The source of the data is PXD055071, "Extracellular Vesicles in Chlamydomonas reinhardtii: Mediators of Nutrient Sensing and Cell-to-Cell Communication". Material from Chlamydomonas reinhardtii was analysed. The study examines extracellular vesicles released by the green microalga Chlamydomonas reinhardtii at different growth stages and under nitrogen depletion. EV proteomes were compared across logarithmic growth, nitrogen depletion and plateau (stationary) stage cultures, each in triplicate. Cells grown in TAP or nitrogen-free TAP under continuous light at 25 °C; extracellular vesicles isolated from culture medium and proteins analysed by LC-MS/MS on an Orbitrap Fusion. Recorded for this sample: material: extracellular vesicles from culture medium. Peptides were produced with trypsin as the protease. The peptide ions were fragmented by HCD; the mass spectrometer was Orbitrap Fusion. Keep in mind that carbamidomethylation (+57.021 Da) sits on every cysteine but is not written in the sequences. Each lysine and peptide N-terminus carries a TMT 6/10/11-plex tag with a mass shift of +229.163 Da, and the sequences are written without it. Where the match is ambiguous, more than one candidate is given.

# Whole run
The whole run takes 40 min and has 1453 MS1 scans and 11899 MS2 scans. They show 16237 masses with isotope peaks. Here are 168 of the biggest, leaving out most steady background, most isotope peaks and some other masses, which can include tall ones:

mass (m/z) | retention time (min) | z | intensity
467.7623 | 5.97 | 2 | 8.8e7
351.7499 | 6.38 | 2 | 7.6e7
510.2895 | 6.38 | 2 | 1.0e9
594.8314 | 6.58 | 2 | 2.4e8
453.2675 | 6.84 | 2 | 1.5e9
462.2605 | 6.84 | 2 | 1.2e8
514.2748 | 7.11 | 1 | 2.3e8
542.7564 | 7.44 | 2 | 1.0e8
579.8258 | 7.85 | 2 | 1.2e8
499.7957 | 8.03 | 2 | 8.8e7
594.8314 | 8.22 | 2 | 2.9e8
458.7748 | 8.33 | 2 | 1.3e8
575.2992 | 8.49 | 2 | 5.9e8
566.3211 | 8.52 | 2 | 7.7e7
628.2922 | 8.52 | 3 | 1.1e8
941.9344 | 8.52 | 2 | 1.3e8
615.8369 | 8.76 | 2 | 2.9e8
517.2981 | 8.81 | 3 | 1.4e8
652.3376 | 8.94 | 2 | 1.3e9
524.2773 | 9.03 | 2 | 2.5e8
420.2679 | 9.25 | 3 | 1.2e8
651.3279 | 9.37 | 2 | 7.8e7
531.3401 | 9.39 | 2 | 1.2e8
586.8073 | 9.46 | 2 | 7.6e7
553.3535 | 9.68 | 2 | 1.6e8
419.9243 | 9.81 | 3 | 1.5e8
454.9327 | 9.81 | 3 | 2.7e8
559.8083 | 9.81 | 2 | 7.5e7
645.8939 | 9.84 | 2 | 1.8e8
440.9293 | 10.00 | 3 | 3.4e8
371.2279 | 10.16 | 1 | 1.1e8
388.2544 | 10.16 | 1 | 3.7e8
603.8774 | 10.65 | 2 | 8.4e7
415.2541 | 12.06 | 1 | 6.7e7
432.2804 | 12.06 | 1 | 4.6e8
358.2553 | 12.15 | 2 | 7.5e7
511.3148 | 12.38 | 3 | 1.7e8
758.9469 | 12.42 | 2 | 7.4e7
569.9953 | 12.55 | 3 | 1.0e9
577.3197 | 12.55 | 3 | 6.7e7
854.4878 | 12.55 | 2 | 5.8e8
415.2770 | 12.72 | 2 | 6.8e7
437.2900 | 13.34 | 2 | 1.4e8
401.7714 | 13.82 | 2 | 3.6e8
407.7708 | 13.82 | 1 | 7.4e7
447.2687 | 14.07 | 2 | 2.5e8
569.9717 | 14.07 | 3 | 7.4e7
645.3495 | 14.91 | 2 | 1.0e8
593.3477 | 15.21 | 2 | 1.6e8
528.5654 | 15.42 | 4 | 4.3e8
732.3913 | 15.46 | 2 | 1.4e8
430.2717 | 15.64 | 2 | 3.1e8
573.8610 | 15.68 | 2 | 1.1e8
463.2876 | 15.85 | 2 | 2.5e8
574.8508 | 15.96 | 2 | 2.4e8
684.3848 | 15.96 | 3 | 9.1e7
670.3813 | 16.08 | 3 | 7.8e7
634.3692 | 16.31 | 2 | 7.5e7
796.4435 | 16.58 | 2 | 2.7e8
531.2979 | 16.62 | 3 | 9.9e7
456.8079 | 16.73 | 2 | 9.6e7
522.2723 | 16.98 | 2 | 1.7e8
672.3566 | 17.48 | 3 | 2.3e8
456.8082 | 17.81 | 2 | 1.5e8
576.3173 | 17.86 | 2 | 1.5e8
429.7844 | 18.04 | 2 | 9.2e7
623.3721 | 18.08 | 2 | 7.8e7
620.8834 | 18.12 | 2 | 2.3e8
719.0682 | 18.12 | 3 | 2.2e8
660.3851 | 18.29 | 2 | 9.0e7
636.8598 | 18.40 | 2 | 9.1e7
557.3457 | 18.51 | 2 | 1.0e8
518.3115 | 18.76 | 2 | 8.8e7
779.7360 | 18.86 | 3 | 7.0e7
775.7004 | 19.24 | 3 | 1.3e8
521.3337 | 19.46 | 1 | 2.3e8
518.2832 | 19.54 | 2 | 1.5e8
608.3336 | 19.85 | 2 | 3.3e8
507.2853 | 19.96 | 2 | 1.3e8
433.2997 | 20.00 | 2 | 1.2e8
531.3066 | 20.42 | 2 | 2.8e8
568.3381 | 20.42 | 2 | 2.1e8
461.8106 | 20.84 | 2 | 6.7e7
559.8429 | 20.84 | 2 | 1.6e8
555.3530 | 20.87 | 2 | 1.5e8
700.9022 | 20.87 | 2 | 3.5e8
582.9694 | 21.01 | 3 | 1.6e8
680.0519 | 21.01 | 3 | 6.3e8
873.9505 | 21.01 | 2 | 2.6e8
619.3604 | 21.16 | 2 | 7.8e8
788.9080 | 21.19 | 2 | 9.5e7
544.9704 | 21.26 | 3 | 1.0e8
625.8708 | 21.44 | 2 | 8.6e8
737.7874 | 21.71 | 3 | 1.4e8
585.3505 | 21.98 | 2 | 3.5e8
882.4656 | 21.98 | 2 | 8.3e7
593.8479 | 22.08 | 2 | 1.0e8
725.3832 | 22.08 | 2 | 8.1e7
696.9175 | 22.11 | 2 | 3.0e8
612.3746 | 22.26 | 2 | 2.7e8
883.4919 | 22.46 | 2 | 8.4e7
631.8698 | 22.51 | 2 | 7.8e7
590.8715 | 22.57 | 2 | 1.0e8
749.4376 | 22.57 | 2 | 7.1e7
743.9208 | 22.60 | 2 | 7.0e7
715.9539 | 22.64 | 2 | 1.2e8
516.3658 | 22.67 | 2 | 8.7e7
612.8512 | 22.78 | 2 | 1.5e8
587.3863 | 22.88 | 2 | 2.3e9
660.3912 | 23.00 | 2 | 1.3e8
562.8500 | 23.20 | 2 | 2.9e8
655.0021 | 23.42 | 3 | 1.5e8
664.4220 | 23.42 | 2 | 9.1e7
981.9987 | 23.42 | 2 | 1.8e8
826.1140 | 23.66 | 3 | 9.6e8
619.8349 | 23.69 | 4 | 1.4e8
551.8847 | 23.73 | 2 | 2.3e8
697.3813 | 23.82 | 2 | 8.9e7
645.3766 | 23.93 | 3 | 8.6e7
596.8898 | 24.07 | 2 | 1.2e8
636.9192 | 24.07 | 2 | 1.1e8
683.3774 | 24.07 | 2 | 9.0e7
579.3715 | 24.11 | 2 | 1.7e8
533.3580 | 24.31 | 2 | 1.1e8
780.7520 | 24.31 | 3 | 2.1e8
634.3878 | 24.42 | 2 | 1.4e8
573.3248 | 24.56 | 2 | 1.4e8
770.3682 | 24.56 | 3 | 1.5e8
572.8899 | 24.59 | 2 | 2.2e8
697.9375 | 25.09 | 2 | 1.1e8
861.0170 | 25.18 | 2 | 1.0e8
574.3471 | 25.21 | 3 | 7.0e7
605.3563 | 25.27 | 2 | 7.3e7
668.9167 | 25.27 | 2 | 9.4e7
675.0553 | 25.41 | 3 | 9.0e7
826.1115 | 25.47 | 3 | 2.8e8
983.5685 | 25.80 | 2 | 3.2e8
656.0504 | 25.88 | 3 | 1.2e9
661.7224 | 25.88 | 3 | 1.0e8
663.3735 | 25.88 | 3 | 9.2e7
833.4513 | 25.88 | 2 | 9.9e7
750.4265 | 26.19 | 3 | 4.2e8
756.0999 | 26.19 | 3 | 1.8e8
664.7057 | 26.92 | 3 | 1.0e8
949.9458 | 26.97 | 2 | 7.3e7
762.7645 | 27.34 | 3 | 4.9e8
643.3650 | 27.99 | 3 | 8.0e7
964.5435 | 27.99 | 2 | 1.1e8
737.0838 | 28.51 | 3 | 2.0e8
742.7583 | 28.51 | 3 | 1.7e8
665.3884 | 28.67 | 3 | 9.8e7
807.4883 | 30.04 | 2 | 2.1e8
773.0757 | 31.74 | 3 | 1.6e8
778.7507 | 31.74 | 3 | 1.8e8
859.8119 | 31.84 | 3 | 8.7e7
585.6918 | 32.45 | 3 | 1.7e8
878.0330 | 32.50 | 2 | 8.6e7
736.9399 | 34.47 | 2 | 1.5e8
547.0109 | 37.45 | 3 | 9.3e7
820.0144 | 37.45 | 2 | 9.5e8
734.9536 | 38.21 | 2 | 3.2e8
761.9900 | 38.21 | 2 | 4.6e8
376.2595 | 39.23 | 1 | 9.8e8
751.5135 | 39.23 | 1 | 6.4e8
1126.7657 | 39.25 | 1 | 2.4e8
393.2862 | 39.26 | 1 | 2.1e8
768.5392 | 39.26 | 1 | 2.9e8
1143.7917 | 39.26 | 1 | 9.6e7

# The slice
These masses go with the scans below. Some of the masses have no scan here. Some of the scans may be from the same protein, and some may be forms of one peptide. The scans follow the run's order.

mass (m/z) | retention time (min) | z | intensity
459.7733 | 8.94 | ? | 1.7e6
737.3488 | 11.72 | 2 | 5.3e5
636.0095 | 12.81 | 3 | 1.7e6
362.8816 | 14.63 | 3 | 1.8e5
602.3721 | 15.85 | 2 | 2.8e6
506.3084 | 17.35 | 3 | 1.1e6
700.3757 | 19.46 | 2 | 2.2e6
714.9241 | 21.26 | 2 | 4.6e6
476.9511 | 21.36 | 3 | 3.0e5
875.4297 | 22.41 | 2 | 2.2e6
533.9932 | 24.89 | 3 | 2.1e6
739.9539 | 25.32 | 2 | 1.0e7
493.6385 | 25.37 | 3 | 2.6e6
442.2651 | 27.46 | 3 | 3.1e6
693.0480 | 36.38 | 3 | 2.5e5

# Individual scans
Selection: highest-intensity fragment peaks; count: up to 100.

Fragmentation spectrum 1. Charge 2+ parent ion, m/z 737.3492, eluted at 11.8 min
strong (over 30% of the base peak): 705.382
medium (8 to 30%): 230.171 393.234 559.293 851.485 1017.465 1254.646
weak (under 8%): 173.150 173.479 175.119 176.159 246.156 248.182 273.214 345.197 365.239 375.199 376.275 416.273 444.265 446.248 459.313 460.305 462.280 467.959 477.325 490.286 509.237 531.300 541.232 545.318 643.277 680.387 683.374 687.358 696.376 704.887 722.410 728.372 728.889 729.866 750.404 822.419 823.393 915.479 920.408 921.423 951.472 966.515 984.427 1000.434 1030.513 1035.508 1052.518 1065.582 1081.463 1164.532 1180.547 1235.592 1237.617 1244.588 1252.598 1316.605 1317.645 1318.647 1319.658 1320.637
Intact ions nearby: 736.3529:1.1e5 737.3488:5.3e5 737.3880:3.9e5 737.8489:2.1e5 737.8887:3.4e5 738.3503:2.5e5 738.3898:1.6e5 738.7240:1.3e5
Ranking:
  YPPYM(ox)SDEAR [probable]
Protein: cGMP-dependent protein kinase (CHLRE_12g493250v5, A8JDQ7)
Fragment matches:
- y1 +R, 175.119
- y2 +A, 246.156
- y3 +E, 375.199
- y9, 1081.463
- y9++, 541.232
- b1 +Y, 393.234
- b2 +P, 490.286
- b4 +PY, 750.404
- y8-CH4SO, 920.408
- y9-CH4SO, 1017.465
- y9-CH4SO++, 509.237
- a1, 365.239
- a4, 722.410
- intact tag, 230.171

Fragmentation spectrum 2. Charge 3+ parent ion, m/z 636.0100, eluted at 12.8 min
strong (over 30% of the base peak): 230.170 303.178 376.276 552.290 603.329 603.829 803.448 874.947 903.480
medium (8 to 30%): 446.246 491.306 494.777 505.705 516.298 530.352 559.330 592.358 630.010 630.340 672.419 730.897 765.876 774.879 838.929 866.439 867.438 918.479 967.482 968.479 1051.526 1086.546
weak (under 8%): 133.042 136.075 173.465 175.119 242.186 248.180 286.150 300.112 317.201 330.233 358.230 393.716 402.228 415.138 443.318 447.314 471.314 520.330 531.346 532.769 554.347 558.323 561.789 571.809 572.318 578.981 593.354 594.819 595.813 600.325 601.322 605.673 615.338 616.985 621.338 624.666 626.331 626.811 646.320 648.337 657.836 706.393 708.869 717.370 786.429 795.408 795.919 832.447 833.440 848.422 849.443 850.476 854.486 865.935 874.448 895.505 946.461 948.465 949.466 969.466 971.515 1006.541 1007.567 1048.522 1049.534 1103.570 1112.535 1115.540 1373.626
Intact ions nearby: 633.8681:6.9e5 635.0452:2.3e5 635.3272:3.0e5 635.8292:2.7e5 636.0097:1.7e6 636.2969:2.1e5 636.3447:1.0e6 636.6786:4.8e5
Ranking:
  SEIICRDPNTDK [confident]
Protein: Fe2OG dioxygenase domain-containing protein (CHLRE_05g236039v5, A0A2K3DSW6)
Fragment matches:
- y1 +K, 376.276
- y2 +D, 491.306
- y3 +T, 592.358
- y4 +N, 706.393
- y5 +P, 803.448
- y5++, 402.228
- y6 +D, 918.479
- y10++, 730.897
- y11++ +E, 795.408
- b1 +S, 317.201
- b2 +E, 446.246
- b3 +I, 559.330
- b4 +I, 672.419
- b5 +C, 832.447
- b6++ +R, 494.777
- b7 +D, 1103.570
- b7++, 552.290
- b9++ +PN, 657.836
- b11++ +TD, 765.876
- y5-NH3, 786.429
- y5-NH3++, 393.716
- b6-NH3, 971.515
- b7-NH3, 1086.546
- p-H2O+++, 630.010
- p-NH3+++, 630.340
- Imm-C(cam), 133.042
- intact tag, 230.170

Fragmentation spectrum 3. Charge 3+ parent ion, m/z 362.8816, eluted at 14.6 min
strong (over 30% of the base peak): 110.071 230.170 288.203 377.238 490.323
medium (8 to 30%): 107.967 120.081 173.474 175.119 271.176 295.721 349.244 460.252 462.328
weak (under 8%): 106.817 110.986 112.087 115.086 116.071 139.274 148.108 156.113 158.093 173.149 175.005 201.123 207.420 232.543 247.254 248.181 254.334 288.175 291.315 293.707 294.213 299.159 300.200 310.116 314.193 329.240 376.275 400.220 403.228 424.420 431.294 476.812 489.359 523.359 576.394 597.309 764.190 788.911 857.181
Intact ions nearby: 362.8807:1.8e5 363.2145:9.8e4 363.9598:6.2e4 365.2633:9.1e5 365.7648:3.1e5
Ranking:
  FLHGDIR [confident]
Protein: Protein kinase domain-containing protein (CHLRE_01g017750v5, A0A2K3E5X3)
Fragment matches:
- y1 +R, 175.119
- y2 +I, 288.203
- y3 +D, 403.228
- y4 +G, 460.252
- y5 +H, 597.309
- y5++, 299.159
- b1 +F, 377.238
- b2 +L, 490.323
- b3++ +H, 314.193
- b5++ +GD, 400.220
- y1-NH3, 158.093
- y2-NH3, 271.176
- a1, 349.244
- a2, 462.328
- int(HGD), 310.116
- Imm-H, 110.071
- Imm-R-NH3, 112.087
- Imm-F, 120.081
- intact tag, 230.170

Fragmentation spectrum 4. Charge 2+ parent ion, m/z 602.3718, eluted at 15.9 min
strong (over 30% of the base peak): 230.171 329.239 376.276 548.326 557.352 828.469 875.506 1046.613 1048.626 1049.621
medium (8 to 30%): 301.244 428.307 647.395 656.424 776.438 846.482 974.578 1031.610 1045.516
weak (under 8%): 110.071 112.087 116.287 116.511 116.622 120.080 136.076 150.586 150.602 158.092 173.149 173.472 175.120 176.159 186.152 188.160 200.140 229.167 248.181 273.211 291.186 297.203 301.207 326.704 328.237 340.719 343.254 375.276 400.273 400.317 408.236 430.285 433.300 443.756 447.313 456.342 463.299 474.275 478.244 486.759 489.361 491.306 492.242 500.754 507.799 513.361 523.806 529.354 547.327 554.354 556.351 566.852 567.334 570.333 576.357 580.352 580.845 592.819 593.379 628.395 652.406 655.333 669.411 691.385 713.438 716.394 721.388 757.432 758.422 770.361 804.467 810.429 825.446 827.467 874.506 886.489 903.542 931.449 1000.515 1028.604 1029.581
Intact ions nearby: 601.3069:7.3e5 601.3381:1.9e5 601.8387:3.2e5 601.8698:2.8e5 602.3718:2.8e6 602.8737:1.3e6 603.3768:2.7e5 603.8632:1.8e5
Ranking:
  VVEVGDK [confident]
Protein: Uncharacterized protein (CHLRE_06g258700v5, A0A2K3DMK8)
Fragment matches:
- y1 +K, 376.276
- y2 +D, 491.306
- y3 +G, 548.326
- y4 +V, 647.395
- y5 +E, 776.438
- y6 +V, 875.506
- b1 +V, 329.239
- b2 +V, 428.307
- b3 +E, 557.352
- b4 +V, 656.424
- b5 +G, 713.438
- b6 +D, 828.469
- y2-NH3, 474.275
- y5-H2O, 758.422
- a1, 301.244
- a2, 400.317
- a3, 529.354
- intact tag, 230.171

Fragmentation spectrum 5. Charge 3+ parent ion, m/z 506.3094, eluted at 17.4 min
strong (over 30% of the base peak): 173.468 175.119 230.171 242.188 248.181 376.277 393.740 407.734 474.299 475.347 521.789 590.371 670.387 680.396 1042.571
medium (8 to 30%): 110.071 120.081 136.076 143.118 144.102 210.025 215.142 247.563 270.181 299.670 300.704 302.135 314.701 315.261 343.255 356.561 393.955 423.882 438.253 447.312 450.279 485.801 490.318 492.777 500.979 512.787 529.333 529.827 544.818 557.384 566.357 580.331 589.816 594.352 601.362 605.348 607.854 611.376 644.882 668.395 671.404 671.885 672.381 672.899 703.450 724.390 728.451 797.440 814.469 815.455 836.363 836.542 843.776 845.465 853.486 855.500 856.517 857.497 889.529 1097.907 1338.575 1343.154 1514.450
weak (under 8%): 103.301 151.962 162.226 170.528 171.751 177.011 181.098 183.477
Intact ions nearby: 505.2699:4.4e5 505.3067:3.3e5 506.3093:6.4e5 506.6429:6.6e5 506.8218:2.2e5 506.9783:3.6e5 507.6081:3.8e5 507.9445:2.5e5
Ranking:
  RLEGELDVK [likely]
Protein: Uncharacterized protein (CHLRE_06g280900v5, A8J213), if the peptide is right
Fragment matches:
- y1 +K, 376.277
- y2 +V, 475.347
- y3 +D, 590.371
- y4 +L, 703.450
- y6 +GE, 889.529
- b3++ +RLE, 314.701
- b5 +GE, 814.469
- b5++, 407.734
- b7 +LD, 1042.571
- b7++, 521.789
- y5-NH3, 815.455
- b3-NH3, 611.376
- b4-NH3, 668.395
- b5-NH3, 797.440
- b7-H2O++, 512.787
- intact tag, 230.171

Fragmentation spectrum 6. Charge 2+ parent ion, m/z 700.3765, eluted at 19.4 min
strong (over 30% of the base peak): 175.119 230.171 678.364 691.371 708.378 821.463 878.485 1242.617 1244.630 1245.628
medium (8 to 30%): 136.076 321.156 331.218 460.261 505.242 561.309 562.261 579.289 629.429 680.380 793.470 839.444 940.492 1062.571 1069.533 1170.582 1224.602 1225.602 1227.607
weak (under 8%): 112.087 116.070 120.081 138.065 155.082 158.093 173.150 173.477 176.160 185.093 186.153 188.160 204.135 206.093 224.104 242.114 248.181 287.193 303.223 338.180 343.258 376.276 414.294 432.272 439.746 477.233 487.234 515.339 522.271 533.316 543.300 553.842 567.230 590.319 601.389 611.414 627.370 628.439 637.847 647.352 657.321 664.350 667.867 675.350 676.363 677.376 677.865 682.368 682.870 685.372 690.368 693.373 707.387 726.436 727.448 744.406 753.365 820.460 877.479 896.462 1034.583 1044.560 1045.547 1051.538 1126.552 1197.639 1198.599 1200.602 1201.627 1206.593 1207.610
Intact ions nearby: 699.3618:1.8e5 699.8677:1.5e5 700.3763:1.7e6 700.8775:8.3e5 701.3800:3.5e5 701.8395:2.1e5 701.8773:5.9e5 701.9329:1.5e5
Ranking:
  TETFLGPSYR [confident]
Protein: Sulfatase N-terminal domain-containing protein (CHLRE_10g432600v5, A0A2K3D9Z1)
Fragment matches:
- y1 +R, 175.119
- y2 +Y, 338.180
- y4 +PS, 522.271
- y5 +G, 579.289
- y7 +FL, 839.444
- y8 +T, 940.492
- y9 +E, 1069.533
- b1 +T, 331.218
- b2 +E, 460.261
- b3 +T, 561.309
- b4 +F, 708.378
- b5 +L, 821.463
- b6 +G, 878.485
- b8 +PS, 1062.571
- y1-NH3, 158.093
- y2-NH3, 321.156
- y4-NH3, 505.242
- y5-NH3, 562.261
- y6-NH3, 675.350
- b3-H2O, 543.300
- b4-H2O, 690.368
- b8-H2O, 1044.560
- a1, 303.223
- a2, 432.272
- a3, 533.316
- a4, 680.380
- a5, 793.470
- p-H2O++, 691.371
- int(GP), 155.082
- int(PS), 185.093
- int(GPS-H2O), 224.104
- int(GPS), 242.114
- Imm-R-NH3, 112.087
- Imm-F, 120.081
- Imm-Y, 136.076
- intact tag, 230.171

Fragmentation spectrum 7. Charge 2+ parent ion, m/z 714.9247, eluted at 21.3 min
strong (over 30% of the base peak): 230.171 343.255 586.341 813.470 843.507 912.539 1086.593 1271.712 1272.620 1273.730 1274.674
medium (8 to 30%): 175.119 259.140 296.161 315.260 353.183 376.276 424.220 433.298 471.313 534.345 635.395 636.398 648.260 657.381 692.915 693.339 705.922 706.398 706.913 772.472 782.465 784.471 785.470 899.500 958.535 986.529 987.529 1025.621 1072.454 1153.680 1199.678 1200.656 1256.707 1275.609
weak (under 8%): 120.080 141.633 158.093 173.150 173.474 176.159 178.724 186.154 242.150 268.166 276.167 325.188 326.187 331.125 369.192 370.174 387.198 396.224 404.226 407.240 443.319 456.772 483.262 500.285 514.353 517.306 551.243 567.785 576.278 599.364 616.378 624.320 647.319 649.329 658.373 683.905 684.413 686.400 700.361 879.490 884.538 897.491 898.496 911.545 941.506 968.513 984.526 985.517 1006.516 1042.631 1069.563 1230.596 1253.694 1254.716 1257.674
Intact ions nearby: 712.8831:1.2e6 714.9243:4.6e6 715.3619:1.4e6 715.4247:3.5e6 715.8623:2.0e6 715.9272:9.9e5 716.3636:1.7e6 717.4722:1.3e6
Ranking:
  LQDAGVVLQTR [confident]
Protein: Uncharacterized protein (CHLRE_17g741950v5, A0A2K3CRT2)
Fragment matches:
- y1 +R, 175.119
- y2 +T, 276.167
- y3 +Q, 404.226
- y4 +L, 517.306
- y5 +V, 616.378
- y7 +GV, 772.472
- y8 +A, 843.507
- y9 +D, 958.535
- y10 +Q, 1086.593
- b1 +L, 343.255
- b2 +Q, 471.313
- b3 +D, 586.341
- b4 +A, 657.381
- b6 +GV, 813.470
- b7 +V, 912.539
- b8 +L, 1025.621
- b9 +Q, 1153.680
- y1-NH3, 158.093
- y2-NH3, 259.140
- y3-NH3, 387.198
- y4-NH3, 500.285
- y9-NH3, 941.506
- y10-NH3, 1069.563
- a1, 315.260
- a2, 443.319
- a6, 785.470
- a7, 884.538
- p-H2O++, 705.922
- int(LQ), 242.150
- intact tag, 230.171

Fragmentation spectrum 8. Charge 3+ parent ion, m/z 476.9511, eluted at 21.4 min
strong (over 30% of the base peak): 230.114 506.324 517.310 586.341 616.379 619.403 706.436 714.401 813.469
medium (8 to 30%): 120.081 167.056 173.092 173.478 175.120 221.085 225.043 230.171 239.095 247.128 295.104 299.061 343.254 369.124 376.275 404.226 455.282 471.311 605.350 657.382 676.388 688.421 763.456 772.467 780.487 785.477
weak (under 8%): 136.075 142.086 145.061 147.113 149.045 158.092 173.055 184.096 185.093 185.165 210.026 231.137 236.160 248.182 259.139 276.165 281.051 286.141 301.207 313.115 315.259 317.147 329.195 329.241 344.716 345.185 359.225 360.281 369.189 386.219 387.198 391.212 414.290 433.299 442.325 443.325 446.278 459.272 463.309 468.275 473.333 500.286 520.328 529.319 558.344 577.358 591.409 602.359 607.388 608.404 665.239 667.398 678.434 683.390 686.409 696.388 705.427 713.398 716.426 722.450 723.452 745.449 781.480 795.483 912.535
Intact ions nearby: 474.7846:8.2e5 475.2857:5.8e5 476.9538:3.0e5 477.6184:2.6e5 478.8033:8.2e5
The same neutral mass as scan 7, in a different charge state and at about the same time. The peaks in common include scan 7's b6, b7, y1, y2, y3, y4, y5 and y7.
Ranking:
  LQDAGVVLQTR [confident]
Protein: Uncharacterized protein (CHLRE_17g741950v5, A0A2K3CRT2)
Fragment matches:
- y1 +R, 175.120
- y2 +T, 276.165
- y3 +Q, 404.226
- y4 +L, 517.310
- y5 +V, 616.379
- y7 +GV, 772.467
- b1 +L, 343.254
- b2 +Q, 471.311
- b3 +D, 586.341
- b4 +A, 657.382
- b5 +G, 714.401
- b6 +V, 813.469
- b7 +V, 912.535
- y1-NH3, 158.092
- y2-NH3, 259.139
- y3-H2O, 386.219
- y3-NH3, 387.198
- y4-NH3, 500.286
- b5-H2O, 696.388
- a1, 315.259
- a3, 558.344
- a5, 686.409
- a6, 785.477
- int(QT), 230.114
- intact tag, 230.171

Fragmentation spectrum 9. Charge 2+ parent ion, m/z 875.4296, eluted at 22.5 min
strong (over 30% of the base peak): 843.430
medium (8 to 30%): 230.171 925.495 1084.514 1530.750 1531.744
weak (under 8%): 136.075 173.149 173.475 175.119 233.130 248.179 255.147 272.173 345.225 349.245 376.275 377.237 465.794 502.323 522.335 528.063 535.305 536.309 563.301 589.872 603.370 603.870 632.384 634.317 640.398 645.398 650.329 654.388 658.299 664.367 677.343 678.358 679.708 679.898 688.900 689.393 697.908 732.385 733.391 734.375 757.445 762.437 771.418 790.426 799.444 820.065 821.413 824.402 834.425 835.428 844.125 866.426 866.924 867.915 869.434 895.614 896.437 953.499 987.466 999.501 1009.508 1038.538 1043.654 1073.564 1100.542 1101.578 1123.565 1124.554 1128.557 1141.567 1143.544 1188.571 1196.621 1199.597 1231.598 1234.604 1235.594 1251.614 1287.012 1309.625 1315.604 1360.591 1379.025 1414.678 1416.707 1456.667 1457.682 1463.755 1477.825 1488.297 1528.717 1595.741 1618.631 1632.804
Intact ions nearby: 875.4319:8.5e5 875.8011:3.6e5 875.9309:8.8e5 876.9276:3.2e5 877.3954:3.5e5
Ranking:
  FGENLYM(ox)SAGYPR [confident]
Protein: SCP domain-containing protein (CHLRE_06g278209v5, A0A2K3DP73)
Fragment matches:
- y1 +R, 175.119
- y2 +P, 272.173
- y6, 650.329
- b1 +F, 377.237
- b3 +GE, 563.301
- b4 +N, 677.343
- b5 +L, 790.426
- b6 +Y, 953.499
- b7 +M(ox), 1100.542
- b10 +SAG, 1315.604
- y2-NH3, 255.147
- y9-CH4SO, 1009.508
- b8-CH4SO, 1123.565
- b10-CH4SO, 1251.614
- b11-CH4SO, 1414.678
- a1, 349.245
- a3, 535.305
- a5, 762.437
- a6, 925.495
- p-CH4SO++, 843.430
- p-H2O++, 866.426
- p-NH3++, 866.924
- Imm-Y, 136.075
- intact tag, 230.171

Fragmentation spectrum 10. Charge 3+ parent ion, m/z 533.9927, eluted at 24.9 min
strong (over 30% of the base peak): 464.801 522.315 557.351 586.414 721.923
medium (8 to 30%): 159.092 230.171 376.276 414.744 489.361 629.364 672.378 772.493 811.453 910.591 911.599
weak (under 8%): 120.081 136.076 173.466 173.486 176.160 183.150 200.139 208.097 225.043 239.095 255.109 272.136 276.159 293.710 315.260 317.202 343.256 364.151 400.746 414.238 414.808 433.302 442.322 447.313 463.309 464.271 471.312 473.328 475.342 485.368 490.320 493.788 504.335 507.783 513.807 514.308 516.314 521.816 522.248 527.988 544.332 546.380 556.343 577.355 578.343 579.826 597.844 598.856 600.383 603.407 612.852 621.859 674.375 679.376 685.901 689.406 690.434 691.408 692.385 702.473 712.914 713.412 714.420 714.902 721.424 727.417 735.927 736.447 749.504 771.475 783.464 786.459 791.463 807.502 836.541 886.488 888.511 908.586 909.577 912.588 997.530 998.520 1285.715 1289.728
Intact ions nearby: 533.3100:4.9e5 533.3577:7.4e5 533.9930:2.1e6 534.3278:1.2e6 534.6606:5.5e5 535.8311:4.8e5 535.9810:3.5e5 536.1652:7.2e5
Ranking:
  IVDDRWPIK [confident]
Protein: cGMP-dependent protein kinase (CHLRE_12g493250v5, A8JDQ7)
Fragment matches:
- y1 +K, 376.276
- y2 +I, 489.361
- y3 +P, 586.414
- y3++, 293.710
- y4 +W, 772.493
- y5++ +R, 464.801
- y6++ +D, 522.315
- y7++ +D, 579.826
- y8++ +V, 629.364
- b1 +I, 343.256
- b2 +V, 442.322
- b3 +D, 557.351
- b4 +D, 672.378
- b5++ +R, 414.744
- b6++ +W, 507.783
- b8++ +PI, 612.852
- b5-NH3, 811.453
- b6-NH3, 997.530
- a1, 315.260
- p-H2O+++, 527.988
- int(DR), 272.136
- Imm-W, 159.092
- intact tag, 230.171

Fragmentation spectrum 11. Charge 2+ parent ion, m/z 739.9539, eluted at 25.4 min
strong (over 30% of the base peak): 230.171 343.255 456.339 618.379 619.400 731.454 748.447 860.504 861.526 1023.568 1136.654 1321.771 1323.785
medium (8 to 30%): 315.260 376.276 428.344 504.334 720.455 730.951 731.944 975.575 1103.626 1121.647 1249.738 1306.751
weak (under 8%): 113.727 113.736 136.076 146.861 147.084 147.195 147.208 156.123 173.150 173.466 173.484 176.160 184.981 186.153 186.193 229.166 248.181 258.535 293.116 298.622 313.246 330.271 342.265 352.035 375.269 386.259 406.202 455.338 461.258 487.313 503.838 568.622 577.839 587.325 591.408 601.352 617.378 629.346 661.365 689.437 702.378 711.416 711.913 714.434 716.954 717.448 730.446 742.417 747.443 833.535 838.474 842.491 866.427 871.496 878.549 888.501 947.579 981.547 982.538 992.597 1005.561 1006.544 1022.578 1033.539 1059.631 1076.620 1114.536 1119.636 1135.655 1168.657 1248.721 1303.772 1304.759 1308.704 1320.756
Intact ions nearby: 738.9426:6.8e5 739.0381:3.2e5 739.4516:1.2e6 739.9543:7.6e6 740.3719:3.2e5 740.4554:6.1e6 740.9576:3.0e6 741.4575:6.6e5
Ranking:
  LIYEINQK [confident]
Protein: GH16 domain-containing protein (CHLRE_12g509200v5, A0A2K3D2P5)
Fragment matches:
- y1 +K, 376.276
- y2 +Q, 504.334
- y3 +N, 618.379
- y4 +I, 731.454
- y5 +E, 860.504
- y6 +Y, 1023.568
- y7 +I, 1136.654
- b1 +L, 343.255
- b2 +I, 456.339
- b3 +Y, 619.400
- b4 +E, 748.447
- b5 +I, 861.526
- b6 +N, 975.575
- b7 +Q, 1103.626
- y2-NH3, 487.313
- y3-NH3, 601.352
- y4-NH3, 714.434
- y5-H2O, 842.491
- y6-H2O, 1005.561
- y6-NH3, 1006.544
- y7-NH3, 1119.636
- a1, 315.260
- a2, 428.344
- a3, 591.408
- a4, 720.455
- a5, 833.535
- a6, 947.579
- p-H2O++, 730.951
- int(YE), 293.116
- Imm-Y, 136.076
- intact tag, 230.171

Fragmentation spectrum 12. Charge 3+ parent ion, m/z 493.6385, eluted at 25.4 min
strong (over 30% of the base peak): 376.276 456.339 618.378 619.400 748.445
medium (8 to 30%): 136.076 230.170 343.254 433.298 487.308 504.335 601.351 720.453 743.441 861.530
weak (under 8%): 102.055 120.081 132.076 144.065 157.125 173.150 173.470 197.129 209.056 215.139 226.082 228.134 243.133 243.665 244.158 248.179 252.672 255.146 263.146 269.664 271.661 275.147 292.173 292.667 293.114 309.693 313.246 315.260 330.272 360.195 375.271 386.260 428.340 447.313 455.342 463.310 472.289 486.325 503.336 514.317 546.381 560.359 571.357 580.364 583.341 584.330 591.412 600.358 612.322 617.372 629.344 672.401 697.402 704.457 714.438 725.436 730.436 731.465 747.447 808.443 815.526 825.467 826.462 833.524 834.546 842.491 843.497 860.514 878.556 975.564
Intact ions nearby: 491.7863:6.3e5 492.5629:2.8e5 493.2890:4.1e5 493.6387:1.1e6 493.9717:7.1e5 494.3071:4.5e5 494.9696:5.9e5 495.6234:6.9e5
The same neutral mass as scan 11, in a different charge state and at about the same time. The peaks in common include scan 11's b4, b5, b6, y1, y2, y3, y4 and y5.
Ranking:
  LIYEINQK [confident]
Protein: GH16 domain-containing protein (CHLRE_12g509200v5, A0A2K3D2P5)
Fragment matches:
- y1 +K, 376.276
- y2 +Q, 504.335
- y2++, 252.672
- y3 +N, 618.378
- y3++, 309.693
- y4 +I, 731.465
- y5 +E, 860.514
- b1 +L, 343.254
- b2 +I, 456.339
- b3 +Y, 619.400
- b4 +E, 748.445
- b5 +I, 861.530
- b6 +N, 975.564
- y2-H2O, 486.325
- y2-NH3, 487.308
- y2-NH3++, 244.158
- y3-NH3, 601.351
- y4-NH3, 714.438
- y5-H2O, 842.491
- b4-H2O, 730.436
- a1, 315.260
- a2, 428.340
- a3, 591.412
- a4, 720.453
- int(EI-CO), 215.139
- int(IN), 228.134
- int(EI), 243.133
- int(YE), 293.114
- Imm-E, 102.055
- Imm-Y, 136.076
- intact tag, 230.170

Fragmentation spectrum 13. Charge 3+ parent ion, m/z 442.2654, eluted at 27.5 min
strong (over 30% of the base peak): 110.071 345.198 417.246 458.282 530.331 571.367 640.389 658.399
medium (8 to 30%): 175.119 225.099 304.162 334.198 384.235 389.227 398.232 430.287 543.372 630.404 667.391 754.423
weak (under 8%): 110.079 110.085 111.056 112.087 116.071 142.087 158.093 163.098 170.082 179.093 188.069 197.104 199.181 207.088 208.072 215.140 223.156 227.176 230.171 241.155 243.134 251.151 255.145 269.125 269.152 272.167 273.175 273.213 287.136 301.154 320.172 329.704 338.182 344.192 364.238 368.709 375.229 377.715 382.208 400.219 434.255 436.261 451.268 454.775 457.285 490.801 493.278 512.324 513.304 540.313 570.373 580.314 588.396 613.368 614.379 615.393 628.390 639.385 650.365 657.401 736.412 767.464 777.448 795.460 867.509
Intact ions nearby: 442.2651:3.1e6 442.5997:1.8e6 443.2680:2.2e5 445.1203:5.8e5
Ranking:
  DLISHLLER [confident]
Protein: cGMP-dependent protein kinase (CHLRE_12g493250v5, A8JDQ7)
Fragment matches:
- y1 +R, 175.119
- y2 +E, 304.162
- y3 +L, 417.246
- y4 +L, 530.331
- y5 +H, 667.391
- y5++, 334.198
- y6 +S, 754.423
- y6++, 377.715
- y7 +I, 867.509
- y7++, 434.255
- y8++ +L, 490.801
- b1 +D, 345.198
- b2 +L, 458.282
- b3 +I, 571.367
- b4 +S, 658.399
- b5 +H, 795.460
- b5++, 398.232
- b6++ +L, 454.775
- y1-NH3, 158.093
- y2-NH3, 287.136
- y3-NH3, 400.219
- y4-H2O, 512.324
- y4-NH3, 513.304
- y5-NH3, 650.365
- y6-H2O, 736.412
- y6-H2O++, 368.709
- b4-H2O, 640.389
- b5-H2O, 777.448
- b5-H2O++, 389.227
- a2, 430.287
- a3, 543.372
- a4, 630.404
- a5, 767.464
- p-H2O+++, 436.261
- int(SH-CO), 197.104
- int(LI-CO), 199.181
- int(SH-H2O), 207.088
- int(LE-CO), 215.140
- int(HL-CO), 223.156
- int(SH), 225.099
- int(LI), 227.176
- int(LE), 243.134
- int(HL), 251.151
- int(ISH-H2O), 320.172
- int(ISH), 338.182
- int(HLL), 364.238
- int(LISH), 451.268
- int(HLLE), 493.278
- Imm-H, 110.071
- Imm-R-NH3, 112.087
- intact tag, 230.171

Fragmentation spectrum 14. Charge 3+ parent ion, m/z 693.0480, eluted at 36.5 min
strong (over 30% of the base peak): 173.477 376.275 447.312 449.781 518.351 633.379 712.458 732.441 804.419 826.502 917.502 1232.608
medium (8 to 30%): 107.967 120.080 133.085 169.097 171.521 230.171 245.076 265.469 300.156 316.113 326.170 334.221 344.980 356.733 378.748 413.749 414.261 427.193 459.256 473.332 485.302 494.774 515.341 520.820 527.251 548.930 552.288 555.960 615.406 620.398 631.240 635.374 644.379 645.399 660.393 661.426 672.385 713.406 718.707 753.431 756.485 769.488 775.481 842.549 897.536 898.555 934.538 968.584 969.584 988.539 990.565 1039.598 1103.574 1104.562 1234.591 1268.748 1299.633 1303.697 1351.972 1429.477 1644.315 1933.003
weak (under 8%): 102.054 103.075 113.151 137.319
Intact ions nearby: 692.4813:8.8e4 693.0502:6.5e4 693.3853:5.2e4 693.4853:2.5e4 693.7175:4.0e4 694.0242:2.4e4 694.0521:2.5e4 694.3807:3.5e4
Ranking:
  TIAECLADELVN(deam)AAK [probable]
Protein: Small ribosomal subunit protein uS7 domain-containing protein (CHLRE_06g290950v5, A0A2K3DQA6)
Fragment matches:
- y1 +K, 376.275
- y2 +A, 447.312
- y3 +A, 518.351
- y4 +N(deam), 633.379
- y5 +V, 732.441
- b3 +TIA, 515.341
- b4 +E, 644.379
- b5 +C, 804.419
- b6 +L, 917.502
- b7 +A, 988.539
- b8 +D, 1103.574
- b9 +E, 1232.608
- int(LAD), 300.156
- int(ADE), 316.113
- Imm-E, 102.054
- intact tag, 230.171

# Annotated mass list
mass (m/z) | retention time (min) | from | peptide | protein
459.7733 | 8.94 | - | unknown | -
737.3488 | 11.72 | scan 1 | YPPYM(ox)SDEAR | cGMP-dependent protein kinase (A8JDQ7)
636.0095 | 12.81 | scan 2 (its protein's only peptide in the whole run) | SEIICRDPNTDK | Fe2OG dioxygenase domain-containing protein (A0A2K3DSW6) (rests on one peptide)
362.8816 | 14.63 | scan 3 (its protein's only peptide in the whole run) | FLHGDIR | Protein kinase domain-containing protein (A0A2K3E5X3) (rests on one peptide)
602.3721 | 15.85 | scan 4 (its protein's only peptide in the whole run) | VVEVGDK | Uncharacterized protein (A0A2K3DMK8) (rests on one peptide)
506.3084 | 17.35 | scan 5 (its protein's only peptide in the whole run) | RLEGELDVK (uncertain) | Uncharacterized protein (A8J213), if the peptide is right (rests on one peptide)
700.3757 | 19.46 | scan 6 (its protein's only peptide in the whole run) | TETFLGPSYR | Sulfatase N-terminal domain-containing protein (A0A2K3D9Z1) (rests on one peptide)
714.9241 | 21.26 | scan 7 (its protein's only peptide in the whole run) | LQDAGVVLQTR | Uncharacterized protein (A0A2K3CRT2) (rests on one peptide)
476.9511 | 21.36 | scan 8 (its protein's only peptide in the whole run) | LQDAGVVLQTR | Uncharacterized protein (A0A2K3CRT2) (rests on one peptide)
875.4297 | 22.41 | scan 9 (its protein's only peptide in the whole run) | FGENLYM(ox)SAGYPR | SCP domain-containing protein (A0A2K3DP73) (rests on one peptide)
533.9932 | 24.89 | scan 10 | IVDDRWPIK | cGMP-dependent protein kinase (A8JDQ7)
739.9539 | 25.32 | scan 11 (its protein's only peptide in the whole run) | LIYEINQK | GH16 domain-containing protein (A0A2K3D2P5) (rests on one peptide)
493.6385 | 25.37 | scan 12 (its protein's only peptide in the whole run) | LIYEINQK | GH16 domain-containing protein (A0A2K3D2P5) (rests on one peptide)
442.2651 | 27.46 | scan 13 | DLISHLLER | cGMP-dependent protein kinase (A8JDQ7)
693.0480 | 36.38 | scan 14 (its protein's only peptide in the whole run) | TIAECLADELVN(deam)AAK | Small ribosomal subunit protein uS7 domain-containing protein (A0A2K3DQA6) (rests on one peptide)

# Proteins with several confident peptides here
- Scans 1, 10 and 13: 3 peptides of cGMP-dependent protein kinase (CHLRE_12g493250v5, A8JDQ7). These scans cover residues 611-638 of its 720 residues.